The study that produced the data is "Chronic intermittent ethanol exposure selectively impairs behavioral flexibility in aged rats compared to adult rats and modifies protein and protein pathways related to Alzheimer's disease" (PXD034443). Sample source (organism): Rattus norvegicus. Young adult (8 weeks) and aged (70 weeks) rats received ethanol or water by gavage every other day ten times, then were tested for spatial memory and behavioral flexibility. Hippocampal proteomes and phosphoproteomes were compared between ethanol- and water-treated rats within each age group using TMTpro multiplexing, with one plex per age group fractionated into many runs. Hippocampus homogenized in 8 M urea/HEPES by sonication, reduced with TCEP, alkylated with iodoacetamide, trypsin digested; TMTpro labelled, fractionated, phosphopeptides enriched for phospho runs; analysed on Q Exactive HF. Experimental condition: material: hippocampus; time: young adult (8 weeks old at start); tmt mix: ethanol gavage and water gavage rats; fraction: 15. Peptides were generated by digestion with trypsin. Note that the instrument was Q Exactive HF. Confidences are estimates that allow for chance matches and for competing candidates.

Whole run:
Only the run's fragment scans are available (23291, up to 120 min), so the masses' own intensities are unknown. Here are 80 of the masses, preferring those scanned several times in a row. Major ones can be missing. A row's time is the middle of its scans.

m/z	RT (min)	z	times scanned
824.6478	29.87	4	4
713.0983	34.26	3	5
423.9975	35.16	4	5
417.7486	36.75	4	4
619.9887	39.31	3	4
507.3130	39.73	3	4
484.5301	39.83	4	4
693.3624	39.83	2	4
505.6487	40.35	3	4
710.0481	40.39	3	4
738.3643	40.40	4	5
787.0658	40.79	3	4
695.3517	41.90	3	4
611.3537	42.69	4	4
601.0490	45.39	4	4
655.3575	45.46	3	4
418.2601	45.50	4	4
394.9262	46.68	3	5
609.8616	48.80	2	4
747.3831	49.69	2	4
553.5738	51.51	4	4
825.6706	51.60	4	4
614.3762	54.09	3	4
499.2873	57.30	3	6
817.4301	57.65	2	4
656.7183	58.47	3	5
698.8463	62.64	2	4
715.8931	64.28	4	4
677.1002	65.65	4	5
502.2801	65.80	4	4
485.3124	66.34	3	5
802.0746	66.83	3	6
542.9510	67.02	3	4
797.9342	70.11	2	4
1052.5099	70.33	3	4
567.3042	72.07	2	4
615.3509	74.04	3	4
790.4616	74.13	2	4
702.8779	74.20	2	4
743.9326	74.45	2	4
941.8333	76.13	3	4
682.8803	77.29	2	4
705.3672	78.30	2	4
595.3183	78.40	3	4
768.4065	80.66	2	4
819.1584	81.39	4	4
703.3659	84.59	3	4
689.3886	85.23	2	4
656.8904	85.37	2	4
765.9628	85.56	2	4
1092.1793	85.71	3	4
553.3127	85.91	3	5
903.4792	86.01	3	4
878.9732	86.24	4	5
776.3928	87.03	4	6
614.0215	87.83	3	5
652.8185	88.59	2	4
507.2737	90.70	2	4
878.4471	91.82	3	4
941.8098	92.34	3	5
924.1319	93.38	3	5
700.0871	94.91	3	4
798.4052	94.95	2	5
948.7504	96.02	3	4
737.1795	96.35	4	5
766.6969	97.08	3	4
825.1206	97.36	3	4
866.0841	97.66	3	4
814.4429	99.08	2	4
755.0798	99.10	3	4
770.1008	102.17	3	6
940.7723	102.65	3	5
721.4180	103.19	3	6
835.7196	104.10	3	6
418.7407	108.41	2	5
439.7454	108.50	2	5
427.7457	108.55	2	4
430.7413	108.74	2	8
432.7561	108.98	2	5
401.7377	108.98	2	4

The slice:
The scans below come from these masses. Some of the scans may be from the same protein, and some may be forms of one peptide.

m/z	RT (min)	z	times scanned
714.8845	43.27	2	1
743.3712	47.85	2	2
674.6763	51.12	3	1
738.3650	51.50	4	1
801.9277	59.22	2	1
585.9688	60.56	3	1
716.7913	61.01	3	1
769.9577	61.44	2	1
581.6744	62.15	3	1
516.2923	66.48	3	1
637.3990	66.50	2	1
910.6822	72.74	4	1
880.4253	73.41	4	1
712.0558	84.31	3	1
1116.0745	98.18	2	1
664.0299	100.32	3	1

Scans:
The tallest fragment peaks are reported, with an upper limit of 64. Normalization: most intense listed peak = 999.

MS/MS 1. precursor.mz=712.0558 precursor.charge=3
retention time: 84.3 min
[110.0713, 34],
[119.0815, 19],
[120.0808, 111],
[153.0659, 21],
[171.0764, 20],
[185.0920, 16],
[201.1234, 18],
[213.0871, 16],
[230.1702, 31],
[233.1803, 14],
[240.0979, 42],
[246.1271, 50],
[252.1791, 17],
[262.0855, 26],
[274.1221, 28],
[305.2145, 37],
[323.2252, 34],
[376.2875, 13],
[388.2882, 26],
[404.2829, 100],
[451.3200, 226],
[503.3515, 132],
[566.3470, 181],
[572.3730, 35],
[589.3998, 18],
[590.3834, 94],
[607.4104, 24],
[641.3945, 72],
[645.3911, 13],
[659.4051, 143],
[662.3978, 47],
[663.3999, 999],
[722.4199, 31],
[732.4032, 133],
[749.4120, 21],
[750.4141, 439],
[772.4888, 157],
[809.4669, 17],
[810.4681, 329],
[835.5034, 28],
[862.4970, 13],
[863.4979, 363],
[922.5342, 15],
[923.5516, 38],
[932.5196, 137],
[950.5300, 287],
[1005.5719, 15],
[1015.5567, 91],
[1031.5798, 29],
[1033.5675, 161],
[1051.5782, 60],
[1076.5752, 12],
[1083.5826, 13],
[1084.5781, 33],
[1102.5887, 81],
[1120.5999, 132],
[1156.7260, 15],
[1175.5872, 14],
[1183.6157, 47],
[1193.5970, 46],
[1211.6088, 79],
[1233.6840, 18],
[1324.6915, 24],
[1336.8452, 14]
Peak labels:
Imm-F 120.0808
PD-CO internal 185.0920
LS internal 201.1234
PD internal 213.0871
C(+57.02)L-CO internal 246.1271
TC(+57.02) internal 262.0855
C(+57.02)L internal 274.1221
intact tag 305.2145
a1 376.2875
b1 404.2829
y1 451.3200
b2 503.3515
y2 566.3470
b3-H2O 572.3730
b3 590.3834
y3-H2O 645.3911
y3 663.3999
a4 722.4199
b4-H2O 732.4032
b4 750.4141
y4 810.4681
a5 835.5034
b5 863.4979
a6 922.5342
y5 923.5516
b6-H2O 932.5196
b6 950.5300
b7-H2O 1033.5675
b7 1051.5782
y6 1083.5826
a8 1183.6157
b8-H2O 1193.5970
b8 1211.6088
b9 1324.6915
Peptide: (+304.21)-VVSC(+57.02)LSTC(+57.02)IFPDK(+304.21)
P(correct): 0.99

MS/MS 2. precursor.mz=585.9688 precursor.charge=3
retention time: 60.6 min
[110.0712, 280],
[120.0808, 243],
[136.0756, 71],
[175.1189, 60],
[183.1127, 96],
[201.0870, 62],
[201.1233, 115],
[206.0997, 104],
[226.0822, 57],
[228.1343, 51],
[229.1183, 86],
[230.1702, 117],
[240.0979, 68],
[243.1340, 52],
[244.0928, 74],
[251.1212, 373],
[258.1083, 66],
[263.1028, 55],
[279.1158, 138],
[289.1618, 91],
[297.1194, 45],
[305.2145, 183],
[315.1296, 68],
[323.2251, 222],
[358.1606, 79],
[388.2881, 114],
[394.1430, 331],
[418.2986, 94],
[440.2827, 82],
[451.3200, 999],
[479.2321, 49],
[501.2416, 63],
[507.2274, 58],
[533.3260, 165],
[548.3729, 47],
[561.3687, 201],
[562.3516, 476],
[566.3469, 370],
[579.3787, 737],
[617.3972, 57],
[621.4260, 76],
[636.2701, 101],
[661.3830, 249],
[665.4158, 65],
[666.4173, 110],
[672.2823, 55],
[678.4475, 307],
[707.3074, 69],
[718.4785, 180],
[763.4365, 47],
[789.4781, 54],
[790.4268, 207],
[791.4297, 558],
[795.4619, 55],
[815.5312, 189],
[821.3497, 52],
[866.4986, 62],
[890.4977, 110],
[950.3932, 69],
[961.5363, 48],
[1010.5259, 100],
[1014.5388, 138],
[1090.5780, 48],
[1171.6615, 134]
Peak labels:
Imm-F 120.0808
EA internal 201.0870
DL-CO internal 201.1233
NE-H2O internal 226.0822
QV internal 228.1343
DL internal 229.1183
EQ-H2O internal 240.0979
LE internal 243.1340
NE internal 244.0928
a2 251.1212
EQ internal 258.1083
FD internal 263.1028
b2 279.1158
EAN-H2O internal 297.1194
intact tag 305.2145
EAN internal 315.1296
DLE internal 358.1606
b3 394.1430
y1 451.3200
a4 479.2321
b4 507.2274
y2-H2O 561.3687
y2-NH3 562.3516
y2 579.3787
b5 636.2701
y3 678.4475
b6 707.3074
y4-NH3 789.4781
b7 821.3497
b8 950.3932
Peptide: MFDLEANEQVQK(+304.21)
P(correct): 0.99

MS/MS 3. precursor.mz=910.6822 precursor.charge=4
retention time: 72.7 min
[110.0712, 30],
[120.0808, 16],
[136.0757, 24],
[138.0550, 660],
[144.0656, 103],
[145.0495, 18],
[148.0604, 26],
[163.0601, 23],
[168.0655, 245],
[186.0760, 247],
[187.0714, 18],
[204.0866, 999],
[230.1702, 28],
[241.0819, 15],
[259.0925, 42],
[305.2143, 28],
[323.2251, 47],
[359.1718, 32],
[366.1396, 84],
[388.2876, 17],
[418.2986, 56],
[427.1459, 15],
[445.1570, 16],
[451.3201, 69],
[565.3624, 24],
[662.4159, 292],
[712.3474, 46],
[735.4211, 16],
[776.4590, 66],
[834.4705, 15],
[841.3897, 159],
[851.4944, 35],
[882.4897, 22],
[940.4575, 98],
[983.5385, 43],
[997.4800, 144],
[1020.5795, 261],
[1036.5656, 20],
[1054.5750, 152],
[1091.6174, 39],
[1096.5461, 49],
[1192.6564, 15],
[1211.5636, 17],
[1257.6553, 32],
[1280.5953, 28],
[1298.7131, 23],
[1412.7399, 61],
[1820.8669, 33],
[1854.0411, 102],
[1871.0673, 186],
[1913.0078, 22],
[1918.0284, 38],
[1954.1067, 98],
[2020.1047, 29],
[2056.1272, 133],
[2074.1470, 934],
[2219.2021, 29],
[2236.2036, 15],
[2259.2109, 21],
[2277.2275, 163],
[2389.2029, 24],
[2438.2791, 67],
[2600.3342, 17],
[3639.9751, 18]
Peak labels:
Imm-F 120.0808
oxonium HexNAc fragment 138.0550
oxonium HexNAc fragment 144.0656
oxonium HexNAc-2H2O 168.0655
oxonium HexNAc-H2O 186.0760
oxonium HexNAc 204.0866
intact tag 305.2143
PFN internal 359.1718
oxonium HexHexNAc 366.1396
b1 418.2986
y1 451.3201
y2 565.3624
y3 662.4159
y4 776.4590
b5-NH3 834.4705
b5 851.4944
y6 1020.5795
y7 1091.6174
y8 1192.6564
Y0 1871.0673
Y1 2074.1470
Y2 2277.2275
Peptide: (+304.21)-INFTAPFNPNK(+304.21) plus an N-glycan near 1769 Da; its composition is open
P(correct): 0.90

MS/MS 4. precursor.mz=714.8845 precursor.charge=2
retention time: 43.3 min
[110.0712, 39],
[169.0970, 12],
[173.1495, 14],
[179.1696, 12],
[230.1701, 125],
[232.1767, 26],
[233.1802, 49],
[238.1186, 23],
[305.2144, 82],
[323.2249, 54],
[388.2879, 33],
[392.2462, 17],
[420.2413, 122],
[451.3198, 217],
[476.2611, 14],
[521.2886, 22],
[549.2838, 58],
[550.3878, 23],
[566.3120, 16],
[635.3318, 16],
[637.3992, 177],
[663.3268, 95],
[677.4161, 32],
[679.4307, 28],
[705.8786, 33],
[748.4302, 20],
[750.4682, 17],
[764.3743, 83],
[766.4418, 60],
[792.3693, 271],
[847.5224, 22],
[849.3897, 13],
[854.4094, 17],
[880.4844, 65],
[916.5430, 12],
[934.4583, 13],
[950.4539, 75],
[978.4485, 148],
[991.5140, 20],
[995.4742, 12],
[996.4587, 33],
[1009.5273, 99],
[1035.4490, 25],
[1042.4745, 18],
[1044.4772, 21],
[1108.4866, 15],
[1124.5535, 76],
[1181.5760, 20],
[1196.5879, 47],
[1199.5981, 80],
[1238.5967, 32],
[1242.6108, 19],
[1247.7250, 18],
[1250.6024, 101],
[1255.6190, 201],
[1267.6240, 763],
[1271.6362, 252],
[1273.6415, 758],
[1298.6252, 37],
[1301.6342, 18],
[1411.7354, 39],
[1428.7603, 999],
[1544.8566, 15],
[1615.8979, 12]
Peak labels:
intact tag 305.2144
a1 392.2462
b1 420.2413
y1 451.3198
a2 521.2886
b2 549.2838
y2 637.3992
p-H2O(2+) 705.8786
a5 764.3743
b5 792.3693
y5 880.4844
a6 950.4539
b6 978.4485
y6-H2O 991.5140
y6 1009.5273
p 1428.7603
Peptide: (+304.21)-DEEGGWK(+304.21)
P(correct): 0.90

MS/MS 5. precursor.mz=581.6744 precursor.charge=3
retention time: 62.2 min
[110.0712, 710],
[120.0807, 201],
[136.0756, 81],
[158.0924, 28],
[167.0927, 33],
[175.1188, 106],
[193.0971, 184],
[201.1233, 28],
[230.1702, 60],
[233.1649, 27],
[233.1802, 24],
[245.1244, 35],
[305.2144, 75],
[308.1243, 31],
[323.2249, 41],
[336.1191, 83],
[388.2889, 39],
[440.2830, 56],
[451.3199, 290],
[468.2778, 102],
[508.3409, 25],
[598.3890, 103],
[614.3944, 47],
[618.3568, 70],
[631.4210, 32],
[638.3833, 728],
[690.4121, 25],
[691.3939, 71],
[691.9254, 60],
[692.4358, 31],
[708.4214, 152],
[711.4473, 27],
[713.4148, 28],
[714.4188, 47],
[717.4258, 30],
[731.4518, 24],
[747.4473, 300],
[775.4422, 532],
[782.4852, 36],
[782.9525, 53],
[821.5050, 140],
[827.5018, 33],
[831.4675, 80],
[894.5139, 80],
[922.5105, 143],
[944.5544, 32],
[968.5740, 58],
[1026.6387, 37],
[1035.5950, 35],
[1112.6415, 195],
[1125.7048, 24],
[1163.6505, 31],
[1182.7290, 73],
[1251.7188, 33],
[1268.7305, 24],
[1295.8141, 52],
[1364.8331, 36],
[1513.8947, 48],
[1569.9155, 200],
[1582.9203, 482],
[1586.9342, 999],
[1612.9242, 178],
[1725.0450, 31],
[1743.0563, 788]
Peak labels:
Imm-H 110.0712
Imm-F 120.0807
Imm-Y 136.0756
intact tag 305.2144
a1 440.2830
y1 451.3199
b1 468.2778
b3 638.3833
y3-H2O 690.4121
y3-NH3 691.3939
y3 708.4214
a4 747.4473
b4 775.4422
y4 821.5050
a5 894.5139
b5 922.5105
y5 968.5740
b6 1035.5950
b7 1163.6505
Peptide: (+304.21)-YLGHFLQEK(+304.21)
P(correct): 0.99

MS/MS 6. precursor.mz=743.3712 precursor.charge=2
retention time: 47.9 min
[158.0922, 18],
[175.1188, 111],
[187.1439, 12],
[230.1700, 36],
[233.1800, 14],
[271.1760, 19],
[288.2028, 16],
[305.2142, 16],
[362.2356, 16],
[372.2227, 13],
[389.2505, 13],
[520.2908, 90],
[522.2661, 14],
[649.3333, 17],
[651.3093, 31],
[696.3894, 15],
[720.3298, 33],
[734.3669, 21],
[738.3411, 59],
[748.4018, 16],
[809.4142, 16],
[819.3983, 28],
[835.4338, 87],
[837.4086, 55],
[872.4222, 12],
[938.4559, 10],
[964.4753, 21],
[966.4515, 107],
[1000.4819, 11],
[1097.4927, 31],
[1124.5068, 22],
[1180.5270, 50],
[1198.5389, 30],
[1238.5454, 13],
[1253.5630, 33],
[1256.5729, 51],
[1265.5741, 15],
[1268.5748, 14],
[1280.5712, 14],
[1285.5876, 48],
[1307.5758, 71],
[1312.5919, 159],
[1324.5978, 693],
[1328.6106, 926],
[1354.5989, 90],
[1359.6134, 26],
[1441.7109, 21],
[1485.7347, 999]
Peak labels:
y1-NH3 158.0922
y1 175.1188
y2-NH3 271.1760
y2 288.2028
intact tag 305.2142
b1 362.2356
y3-NH3 372.2227
y3 389.2505
y4 520.2908
b2 522.2661
y5 649.3333
b3 651.3093
b4-H2O 720.3298
p-H2O(2+) 734.3669
b4 738.3411
y6 748.4018
a5 809.4142
b5-H2O 819.3983
y7 835.4338
b5 837.4086
a6 938.4559
y8 964.4753
b6 966.4515
b7 1097.4927
y9 1124.5068
b8-H2O 1180.5270
b8 1198.5389
p 1485.7347
Peptide: (+304.21)-GC(+57.02)ESVEMTLR
P(correct): 0.99

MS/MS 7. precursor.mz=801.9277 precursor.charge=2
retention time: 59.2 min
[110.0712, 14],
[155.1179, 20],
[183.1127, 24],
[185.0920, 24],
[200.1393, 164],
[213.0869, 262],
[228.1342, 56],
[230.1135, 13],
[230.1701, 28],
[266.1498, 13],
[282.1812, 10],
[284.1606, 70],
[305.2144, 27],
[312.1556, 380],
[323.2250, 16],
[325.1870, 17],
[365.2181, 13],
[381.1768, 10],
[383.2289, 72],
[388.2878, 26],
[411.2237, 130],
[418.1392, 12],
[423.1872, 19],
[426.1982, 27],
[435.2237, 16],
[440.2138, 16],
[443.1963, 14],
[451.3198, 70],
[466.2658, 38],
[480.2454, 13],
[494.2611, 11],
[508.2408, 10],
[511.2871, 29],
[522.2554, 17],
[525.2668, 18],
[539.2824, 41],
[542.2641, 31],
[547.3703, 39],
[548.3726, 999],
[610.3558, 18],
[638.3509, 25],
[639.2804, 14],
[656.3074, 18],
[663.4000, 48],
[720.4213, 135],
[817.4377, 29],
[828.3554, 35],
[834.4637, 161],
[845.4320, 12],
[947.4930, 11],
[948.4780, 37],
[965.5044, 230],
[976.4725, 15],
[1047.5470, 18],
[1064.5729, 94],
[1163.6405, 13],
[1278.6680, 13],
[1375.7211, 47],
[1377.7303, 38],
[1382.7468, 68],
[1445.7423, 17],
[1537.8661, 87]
Peak labels:
PD-CO internal 185.0920
a2 200.1393
PD internal 213.0869
b2 228.1342
intact tag 305.2144
PDV internal 312.1556
b3 325.1870
PDVV internal 411.2237
MNGD internal 418.1392
b4-NH3 423.1872
b4 440.2138
y1 451.3198
a5 511.2871
b5-NH3 522.2554
b5 539.2824
PDVVM internal 542.2641
y2 548.3726
a6 610.3558
b6 638.3509
PDVVMN internal 656.3074
y3 663.4000
y4 720.4213
y5-NH3 817.4377
y5 834.4637
y6-H2O 947.4930
y6-NH3 948.4780
y6 965.5044
y7-NH3 1047.5470
y7 1064.5729
y8 1163.6405
y9 1278.6680
y10 1375.7211
Peptide: NLPDVVMNGDPK(+304.21)
P(correct): 0.99

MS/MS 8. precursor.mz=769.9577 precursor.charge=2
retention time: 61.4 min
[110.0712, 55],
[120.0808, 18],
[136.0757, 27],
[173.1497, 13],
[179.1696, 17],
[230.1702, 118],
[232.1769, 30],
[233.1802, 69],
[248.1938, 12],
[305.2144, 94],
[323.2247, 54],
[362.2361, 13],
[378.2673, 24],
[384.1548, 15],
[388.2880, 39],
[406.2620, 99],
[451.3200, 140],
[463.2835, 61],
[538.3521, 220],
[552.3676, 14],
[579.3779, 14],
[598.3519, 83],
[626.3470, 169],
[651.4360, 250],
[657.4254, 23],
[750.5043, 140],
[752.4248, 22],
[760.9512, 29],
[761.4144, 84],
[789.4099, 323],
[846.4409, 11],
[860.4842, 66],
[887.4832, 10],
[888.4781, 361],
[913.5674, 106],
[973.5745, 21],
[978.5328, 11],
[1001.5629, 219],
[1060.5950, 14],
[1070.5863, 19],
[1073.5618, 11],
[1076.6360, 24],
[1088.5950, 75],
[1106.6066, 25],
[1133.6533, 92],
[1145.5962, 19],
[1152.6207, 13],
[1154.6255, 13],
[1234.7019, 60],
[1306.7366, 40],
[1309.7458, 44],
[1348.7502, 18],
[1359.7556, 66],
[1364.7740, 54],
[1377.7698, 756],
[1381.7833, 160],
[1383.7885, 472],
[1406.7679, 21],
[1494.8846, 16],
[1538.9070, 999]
Peak labels:
Imm-Y 136.0757
intact tag 305.2144
a1 378.2673
GYY internal 384.1548
b1 406.2620
y1 451.3200
b2 463.2835
y2 538.3521
a3 598.3519
b3 626.3470
y3 651.4360
y4 750.5043
p-H2O(2+) 760.9512
a4 761.4144
b4 789.4099
a5 860.4842
b5 888.4781
y5 913.5674
a6 973.5745
b6 1001.5629
a7 1060.5950
b7-H2O 1070.5863
y6 1076.6360
b7 1088.5950
y7 1133.6533
p 1538.9070
Peptide: (+304.21)-TGYYVLSK(+304.21)
P(correct): 0.99

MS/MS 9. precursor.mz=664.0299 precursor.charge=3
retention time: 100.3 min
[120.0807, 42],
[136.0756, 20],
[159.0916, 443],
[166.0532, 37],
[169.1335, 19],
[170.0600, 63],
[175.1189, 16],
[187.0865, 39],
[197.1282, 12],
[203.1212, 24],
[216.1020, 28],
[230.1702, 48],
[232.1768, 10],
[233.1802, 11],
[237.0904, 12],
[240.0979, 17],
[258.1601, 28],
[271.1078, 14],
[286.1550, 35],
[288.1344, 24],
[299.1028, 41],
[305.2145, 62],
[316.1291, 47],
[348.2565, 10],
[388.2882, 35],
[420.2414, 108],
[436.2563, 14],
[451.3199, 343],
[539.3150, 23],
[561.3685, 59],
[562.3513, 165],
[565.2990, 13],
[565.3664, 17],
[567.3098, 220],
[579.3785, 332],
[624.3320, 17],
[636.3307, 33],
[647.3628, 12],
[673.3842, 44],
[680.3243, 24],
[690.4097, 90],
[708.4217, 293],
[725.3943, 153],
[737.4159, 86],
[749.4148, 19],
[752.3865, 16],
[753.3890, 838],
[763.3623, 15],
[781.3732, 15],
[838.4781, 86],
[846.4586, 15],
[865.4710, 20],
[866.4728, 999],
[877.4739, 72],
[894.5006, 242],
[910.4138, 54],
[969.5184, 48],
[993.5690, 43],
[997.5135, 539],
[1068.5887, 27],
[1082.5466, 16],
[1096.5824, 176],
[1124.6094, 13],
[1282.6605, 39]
Peak labels:
Imm-F 120.0807
Imm-W 159.0916
VW-CO internal 258.1601
VW internal 286.1550
WE-CO internal 288.1344
intact tag 305.2145
WE internal 316.1291
b1 420.2414
y1 451.3199
a2 539.3150
y2-H2O 561.3685
y2-NH3 562.3513
b2 567.3098
y2 579.3785
y3-H2O 690.4097
y3 708.4217
a3 725.3943
b3 753.3890
a4 838.4781
b4 866.4728
y4-NH3 877.4739
y4 894.5006
a5 969.5184
y5 993.5690
b5 997.5135
a6 1068.5887
b6 1096.5824
y6 1124.6094
b7 1282.6605
Peptide: (+304.21)-DFWLMVWEQK(+304.21)
P(correct): 0.99

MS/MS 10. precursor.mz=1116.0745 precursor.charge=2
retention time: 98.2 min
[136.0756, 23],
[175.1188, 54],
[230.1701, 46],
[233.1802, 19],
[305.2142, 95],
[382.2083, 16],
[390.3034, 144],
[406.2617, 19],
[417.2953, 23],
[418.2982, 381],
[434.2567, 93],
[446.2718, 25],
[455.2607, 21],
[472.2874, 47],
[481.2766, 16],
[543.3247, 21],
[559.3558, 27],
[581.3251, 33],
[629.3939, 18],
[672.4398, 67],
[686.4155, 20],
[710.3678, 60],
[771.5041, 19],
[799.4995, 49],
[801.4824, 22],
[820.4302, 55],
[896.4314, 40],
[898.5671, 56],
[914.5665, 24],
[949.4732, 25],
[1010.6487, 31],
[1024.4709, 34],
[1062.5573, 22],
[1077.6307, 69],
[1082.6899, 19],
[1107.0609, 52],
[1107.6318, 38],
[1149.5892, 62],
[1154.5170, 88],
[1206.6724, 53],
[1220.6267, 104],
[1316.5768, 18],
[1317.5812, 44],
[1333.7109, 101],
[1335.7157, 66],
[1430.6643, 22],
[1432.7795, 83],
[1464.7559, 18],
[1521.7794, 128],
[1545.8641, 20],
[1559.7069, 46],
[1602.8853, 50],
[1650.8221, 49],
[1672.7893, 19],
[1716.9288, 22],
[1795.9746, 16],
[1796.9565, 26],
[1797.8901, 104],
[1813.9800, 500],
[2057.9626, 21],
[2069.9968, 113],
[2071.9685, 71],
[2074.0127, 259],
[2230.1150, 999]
Peak labels:
Imm-Y 136.0756
y1 175.1188
intact tag 305.2142
a1 406.2617
b1 434.2567
y4 446.2718
y5 559.3558
b2 581.3251
y6 672.4398
b3 710.3678
y7 801.4824
b5 896.4314
y8 914.5665
y9 1077.6307
p-H2O(2+) 1107.0609
b7 1154.5170
y10 1206.6724
b8 1317.5812
y11 1335.7157
b9 1430.6643
y12 1464.7559
y13 1521.7794
b10 1559.7069
y14 1650.8221
b11 1672.7893
y15 1797.8901
Peptide: (+304.21)-EFEGEEEYLEILGITR
P(correct): 0.99

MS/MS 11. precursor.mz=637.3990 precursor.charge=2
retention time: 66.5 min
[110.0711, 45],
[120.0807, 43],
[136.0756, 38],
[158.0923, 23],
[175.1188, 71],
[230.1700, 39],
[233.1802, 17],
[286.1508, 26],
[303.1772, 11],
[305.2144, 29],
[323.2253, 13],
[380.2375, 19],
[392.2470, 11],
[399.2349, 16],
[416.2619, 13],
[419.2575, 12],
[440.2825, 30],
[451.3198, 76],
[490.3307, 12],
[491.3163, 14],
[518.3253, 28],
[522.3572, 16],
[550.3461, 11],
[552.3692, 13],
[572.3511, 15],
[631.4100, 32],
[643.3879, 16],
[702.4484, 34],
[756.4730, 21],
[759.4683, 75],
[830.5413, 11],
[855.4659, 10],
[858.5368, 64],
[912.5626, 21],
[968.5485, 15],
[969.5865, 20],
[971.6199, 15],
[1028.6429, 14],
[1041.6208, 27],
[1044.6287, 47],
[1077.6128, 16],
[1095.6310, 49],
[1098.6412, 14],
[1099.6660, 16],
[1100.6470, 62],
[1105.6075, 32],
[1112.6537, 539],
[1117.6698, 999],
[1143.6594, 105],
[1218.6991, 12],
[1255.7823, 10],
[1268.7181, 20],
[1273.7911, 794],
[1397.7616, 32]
Peak labels:
y1-NH3 158.0923
y1 175.1188
y3-NH3 286.1508
y3 303.1772
intact tag 305.2144
y4-NH3 399.2349
y4 416.2619
b2 419.2575
a3 490.3307
b3 518.3253
y6 572.3511
b4 631.4100
y7 643.3879
b5 702.4484
y8 756.4730
b6 759.4683
a7 830.5413
b7 858.5368
y10 912.5626
b8 971.6199
b9 1028.6429
p 1273.7911
Peptide: (+304.21)-GGVLAGVIGAR
P(correct): 0.90

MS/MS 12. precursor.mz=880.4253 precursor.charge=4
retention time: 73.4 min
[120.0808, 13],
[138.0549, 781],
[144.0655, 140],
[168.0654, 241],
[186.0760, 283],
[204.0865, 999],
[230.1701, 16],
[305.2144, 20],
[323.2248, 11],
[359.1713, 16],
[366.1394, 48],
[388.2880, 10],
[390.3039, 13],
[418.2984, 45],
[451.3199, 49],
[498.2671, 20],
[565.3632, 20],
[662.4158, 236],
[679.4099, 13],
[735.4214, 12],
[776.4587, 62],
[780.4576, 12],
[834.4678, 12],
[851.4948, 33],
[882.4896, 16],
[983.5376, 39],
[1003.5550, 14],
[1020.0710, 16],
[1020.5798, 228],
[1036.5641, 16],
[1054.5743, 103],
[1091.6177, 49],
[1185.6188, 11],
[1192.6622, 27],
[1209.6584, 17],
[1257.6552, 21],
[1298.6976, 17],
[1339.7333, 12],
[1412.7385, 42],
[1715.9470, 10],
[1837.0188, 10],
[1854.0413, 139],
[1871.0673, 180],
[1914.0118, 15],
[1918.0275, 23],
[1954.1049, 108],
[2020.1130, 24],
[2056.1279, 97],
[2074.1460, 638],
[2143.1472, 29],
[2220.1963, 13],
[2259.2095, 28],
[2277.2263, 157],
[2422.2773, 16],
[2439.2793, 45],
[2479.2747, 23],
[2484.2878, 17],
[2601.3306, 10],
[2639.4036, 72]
Peak labels:
Imm-F 120.0808
oxonium HexNAc fragment 138.0549
oxonium HexNAc fragment 144.0655
oxonium HexNAc-2H2O 168.0654
oxonium HexNAc-H2O 186.0760
oxonium HexNAc 204.0865
intact tag 305.2144
PFN internal 359.1713
oxonium HexHexNAc 366.1394
a1 390.3039
b1 418.2984
y1 451.3199
y2 565.3632
y3 662.4158
b3 679.4099
y4 776.4587
b4 780.4576
b5-NH3 834.4678
b5 851.4948
y6-NH3 1003.5550
y6 1020.5798
y7 1091.6177
y8 1192.6622
b8 1209.6584
y9 1339.7333
Y0 1871.0673
Y1 2074.1460
Y1+Fuc 2220.1963
Y2 2277.2263
Y3 2439.2793
Y4 2601.3306
Peptide: (+304.21)-IN(+1647.61)FTAPFNPNK(+304.21)
P(correct): 0.90

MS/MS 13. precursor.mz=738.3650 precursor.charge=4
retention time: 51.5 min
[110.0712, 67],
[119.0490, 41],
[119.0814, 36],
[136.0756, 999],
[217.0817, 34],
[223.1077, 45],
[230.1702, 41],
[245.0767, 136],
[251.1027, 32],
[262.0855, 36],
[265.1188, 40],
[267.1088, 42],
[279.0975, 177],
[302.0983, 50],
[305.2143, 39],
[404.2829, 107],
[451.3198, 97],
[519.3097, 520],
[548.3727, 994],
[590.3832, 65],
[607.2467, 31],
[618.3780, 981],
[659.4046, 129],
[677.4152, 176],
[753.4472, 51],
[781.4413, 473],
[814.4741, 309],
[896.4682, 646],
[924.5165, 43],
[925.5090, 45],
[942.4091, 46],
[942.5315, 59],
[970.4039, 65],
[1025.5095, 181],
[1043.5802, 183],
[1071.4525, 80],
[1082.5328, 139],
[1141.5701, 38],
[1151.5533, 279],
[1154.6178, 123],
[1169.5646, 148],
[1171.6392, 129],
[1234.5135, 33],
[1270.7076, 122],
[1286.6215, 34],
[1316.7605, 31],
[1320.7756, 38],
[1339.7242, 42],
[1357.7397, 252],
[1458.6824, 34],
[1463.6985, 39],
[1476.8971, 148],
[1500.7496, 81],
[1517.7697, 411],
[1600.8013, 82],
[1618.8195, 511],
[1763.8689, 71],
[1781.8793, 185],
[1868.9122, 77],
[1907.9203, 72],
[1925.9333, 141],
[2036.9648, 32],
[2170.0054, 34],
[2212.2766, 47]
Peak labels:
Imm-H 110.0712
Imm-Y 136.0756
DE-CO internal 217.0817
SY-CO internal 223.1077
DE internal 245.0767
SY internal 251.1027
TC(+57.02) internal 262.0855
YT internal 265.1188
HE internal 267.1088
YD internal 279.0975
DEG internal 302.0983
intact tag 305.2143
b1 404.2829
y1 451.3198
b2 519.3097
y2 548.3727
a3 590.3832
b3 618.3780
y3-H2O 659.4046
y3 677.4152
a4 753.4472
b4 781.4413
y4 814.4741
b5 896.4682
y5-H2O 924.5165
y5-NH3 925.5090
y5 942.5315
b6 1025.5095
y6 1043.5802
b7 1082.5328
a8 1141.5701
b8-H2O 1151.5533
y7-NH3 1154.6178
b8 1169.5646
y7 1171.6392
y8 1270.7076
y9-H2O 1339.7242
y9 1357.7397
y10-NH3 1500.7496
y10 1517.7697
y11-H2O 1600.8013
y11 1618.8195
y12-H2O 1763.8689
y12 1781.8793
y13 1868.9122
y14-H2O 1907.9203
y14 1925.9333
y15-H2O 2036.9648
y16 2170.0054
Peptide: (+304.21)-VDVYDEGSYTC(+57.02)SVQTQHEPK(+304.21)
P(correct): 0.99

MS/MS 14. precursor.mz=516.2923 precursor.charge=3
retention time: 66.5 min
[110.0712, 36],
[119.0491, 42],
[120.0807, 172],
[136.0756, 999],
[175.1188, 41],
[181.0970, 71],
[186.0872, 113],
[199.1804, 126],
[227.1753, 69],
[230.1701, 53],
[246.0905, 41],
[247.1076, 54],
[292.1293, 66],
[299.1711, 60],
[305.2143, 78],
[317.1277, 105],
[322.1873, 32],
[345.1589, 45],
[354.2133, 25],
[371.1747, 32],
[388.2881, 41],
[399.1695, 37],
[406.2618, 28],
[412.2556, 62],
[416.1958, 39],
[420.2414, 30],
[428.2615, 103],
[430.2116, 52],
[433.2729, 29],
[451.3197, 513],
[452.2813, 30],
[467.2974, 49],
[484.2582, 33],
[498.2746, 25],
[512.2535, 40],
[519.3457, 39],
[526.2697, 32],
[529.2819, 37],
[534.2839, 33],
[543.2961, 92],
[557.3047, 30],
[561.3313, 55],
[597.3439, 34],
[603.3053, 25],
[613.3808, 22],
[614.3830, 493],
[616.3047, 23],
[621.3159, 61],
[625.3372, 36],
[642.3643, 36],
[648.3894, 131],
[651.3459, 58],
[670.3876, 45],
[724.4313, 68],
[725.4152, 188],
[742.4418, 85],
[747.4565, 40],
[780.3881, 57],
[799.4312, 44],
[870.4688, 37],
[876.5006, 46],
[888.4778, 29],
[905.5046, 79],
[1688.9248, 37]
Peak labels:
Imm-Y 136.0756
AN internal 186.0872
a2 199.1804
b2 227.1753
NM internal 246.0905
YQ internal 292.1293
LAN internal 299.1711
intact tag 305.2143
ANM internal 317.1277
NMV internal 345.1589
b4 412.2556
ANMV internal 416.1958
LANM internal 430.2116
y1 451.3197
b5-NH3 526.2697
b5 543.2961
y2 614.3830
y7(2+) 625.3372
b6 642.3643
y3-H2O 724.4313
y3-NH3 725.4152
y3 742.4418
y4-NH3 888.4778
y4 905.5046
Peptide: LLANMVYQYK(+304.21)
P(correct): 0.99

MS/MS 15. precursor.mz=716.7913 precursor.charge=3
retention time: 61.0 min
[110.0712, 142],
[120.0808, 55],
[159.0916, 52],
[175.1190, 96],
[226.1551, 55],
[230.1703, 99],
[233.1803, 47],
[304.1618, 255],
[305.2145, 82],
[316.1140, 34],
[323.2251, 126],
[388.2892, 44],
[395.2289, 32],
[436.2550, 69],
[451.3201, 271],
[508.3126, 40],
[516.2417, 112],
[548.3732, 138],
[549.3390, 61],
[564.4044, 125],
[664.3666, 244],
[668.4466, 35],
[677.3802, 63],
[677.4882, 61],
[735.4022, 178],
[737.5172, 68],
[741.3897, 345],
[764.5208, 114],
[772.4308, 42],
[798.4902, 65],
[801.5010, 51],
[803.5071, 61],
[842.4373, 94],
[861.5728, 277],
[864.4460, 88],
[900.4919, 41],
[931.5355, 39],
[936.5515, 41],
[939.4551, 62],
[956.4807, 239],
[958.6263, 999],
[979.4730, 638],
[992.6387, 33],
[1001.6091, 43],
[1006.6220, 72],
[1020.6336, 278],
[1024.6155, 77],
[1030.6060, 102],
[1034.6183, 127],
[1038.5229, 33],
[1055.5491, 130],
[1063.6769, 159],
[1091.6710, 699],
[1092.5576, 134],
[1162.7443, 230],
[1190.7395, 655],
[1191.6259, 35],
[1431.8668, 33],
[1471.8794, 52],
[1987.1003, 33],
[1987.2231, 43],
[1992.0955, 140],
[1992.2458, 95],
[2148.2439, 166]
Peak labels:
intact tag 305.2145
PPSL internal 395.2289
y1 451.3201
PPSLL internal 508.3126
y2 564.4044
y3 677.4882
b1 737.5172
y4 764.5208
y5 861.5728
y6 958.6263
a4 992.6387
b4 1020.6336
a5 1063.6769
b5 1091.6710
a6 1162.7443
b6 1190.7395
b9 1471.8794
Peptide: (+304.21)-K(+304.21)GPEAVPPSLLK(+304.21)
P(correct): 0.99

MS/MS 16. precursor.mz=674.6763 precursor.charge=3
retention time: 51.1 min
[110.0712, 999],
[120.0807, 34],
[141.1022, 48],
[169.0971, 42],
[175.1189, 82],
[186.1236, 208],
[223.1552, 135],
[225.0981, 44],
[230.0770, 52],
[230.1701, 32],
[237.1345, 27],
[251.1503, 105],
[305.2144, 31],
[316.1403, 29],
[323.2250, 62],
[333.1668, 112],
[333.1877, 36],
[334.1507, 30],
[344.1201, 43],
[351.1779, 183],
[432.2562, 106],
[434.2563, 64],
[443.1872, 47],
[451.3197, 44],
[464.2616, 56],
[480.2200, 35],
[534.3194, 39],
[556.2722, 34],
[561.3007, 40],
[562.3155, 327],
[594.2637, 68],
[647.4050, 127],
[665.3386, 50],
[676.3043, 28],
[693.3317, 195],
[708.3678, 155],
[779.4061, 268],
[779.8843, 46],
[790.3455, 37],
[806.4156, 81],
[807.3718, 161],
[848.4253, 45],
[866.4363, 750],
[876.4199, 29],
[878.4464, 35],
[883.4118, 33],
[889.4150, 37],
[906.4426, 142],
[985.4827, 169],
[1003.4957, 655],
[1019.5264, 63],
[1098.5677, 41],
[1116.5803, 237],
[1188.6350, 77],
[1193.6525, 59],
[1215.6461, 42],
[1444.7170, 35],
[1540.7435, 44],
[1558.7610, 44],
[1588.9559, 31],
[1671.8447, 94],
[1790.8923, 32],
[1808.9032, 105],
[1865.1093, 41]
Peak labels:
Imm-H 110.0712
Imm-F 120.0807
y1 175.1189
a2 186.1236
HI-CO internal 223.1552
HS internal 225.0981
ND internal 230.0770
VH internal 237.1345
HI internal 251.1503
b3-H2O 333.1668
y3 333.1877
b3-NH3 334.1507
NDN internal 344.1201
b3 351.1779
y4 432.2562
NDNV internal 443.1872
b4 464.2616
HIND internal 480.2200
y5 561.3007
a6 665.3386
b6-NH3 676.3043
b6 693.3317
y6 708.3678
y7 779.4061
y14(2+) 779.8843
b7-NH3 790.3455
b7 807.3718
y8-H2O 848.4253
y8 866.4363
a8 878.4464
b8-NH3 889.4150
b8 906.4426
y9-H2O 985.4827
y9 1003.4957
b9 1019.5264
y10-H2O 1098.5677
y10 1116.5803
y11 1215.6461
y13 1444.7170
y14-H2O 1540.7435
y14 1558.7610
y15 1671.8447
y16-H2O 1790.8923
y16 1808.9032
Peptide: NVHINDNVLHSAFEVGTR
P(correct): 0.99

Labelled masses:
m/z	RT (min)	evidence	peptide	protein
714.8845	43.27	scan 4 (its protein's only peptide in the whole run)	(+304.21)-DEEGGWK(+304.21)	Gmnc (rests on one peptide)
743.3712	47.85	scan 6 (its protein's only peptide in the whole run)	(+304.21)-GC(+57.02)ESVEMTLR	Sipa1l1 (rests on one peptide)
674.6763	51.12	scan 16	NVHINDNVLHSAFEVGTR	Gfus
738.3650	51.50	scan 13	(+304.21)-VDVYDEGSYTC(+57.02)SVQTQHEPK(+304.21)	Lsamp
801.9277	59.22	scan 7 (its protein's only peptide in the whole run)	NLPDVVMNGDPK(+304.21)	Nfs1 (rests on one peptide)
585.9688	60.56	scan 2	MFDLEANEQVQK(+304.21)	Dpp6
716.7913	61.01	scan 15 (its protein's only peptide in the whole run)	(+304.21)-K(+304.21)GPEAVPPSLLK(+304.21)	Focad (rests on one peptide)
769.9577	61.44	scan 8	(+304.21)-TGYYVLSK(+304.21)	Dpp6
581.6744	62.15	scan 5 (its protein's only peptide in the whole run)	(+304.21)-YLGHFLQEK(+304.21)	Atg2b (rests on one peptide)
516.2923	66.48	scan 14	LLANMVYQYK(+304.21)	Psmb5
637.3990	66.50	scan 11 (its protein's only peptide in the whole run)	(+304.21)-GGVLAGVIGAR	Adcy3 (rests on one peptide)
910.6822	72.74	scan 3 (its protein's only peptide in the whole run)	(+304.21)-INFTAPFNPNK(+304.21) carrying about 1769 Da of N-glycan of unsettled composition	Grm3 (rests on one peptide)
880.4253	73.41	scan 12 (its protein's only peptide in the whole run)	(+304.21)-IN(+1647.61)FTAPFNPNK(+304.21)	Grm3 (rests on one peptide)
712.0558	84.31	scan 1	(+304.21)-VVSC(+57.02)LSTC(+57.02)IFPDK(+304.21)	Gfus
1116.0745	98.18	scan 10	(+304.21)-EFEGEEEYLEILGITR	Lsamp
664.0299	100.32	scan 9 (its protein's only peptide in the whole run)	(+304.21)-DFWLMVWEQK(+304.21)	Ptpn9 (rests on one peptide)

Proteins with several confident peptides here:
- Scans 1 and 16: 2 peptides of GDP-L-fucose synthase (Gfus, G3V762). These scans cover residues 90-107 and 109-121 of its 351 residues.
- Scans 2 and 8: 2 peptides of A-type potassium channel modulatory protein DPP6 (Dpp6, P46101). These scans cover residues 210-217 and 567-578 of its 859 residues.
- Scans 10 and 13: 2 peptides of Limbic system-associated membrane protein (Lsamp, Q62813). These scans cover residues 101-120 and 174-189 of its 338 residues.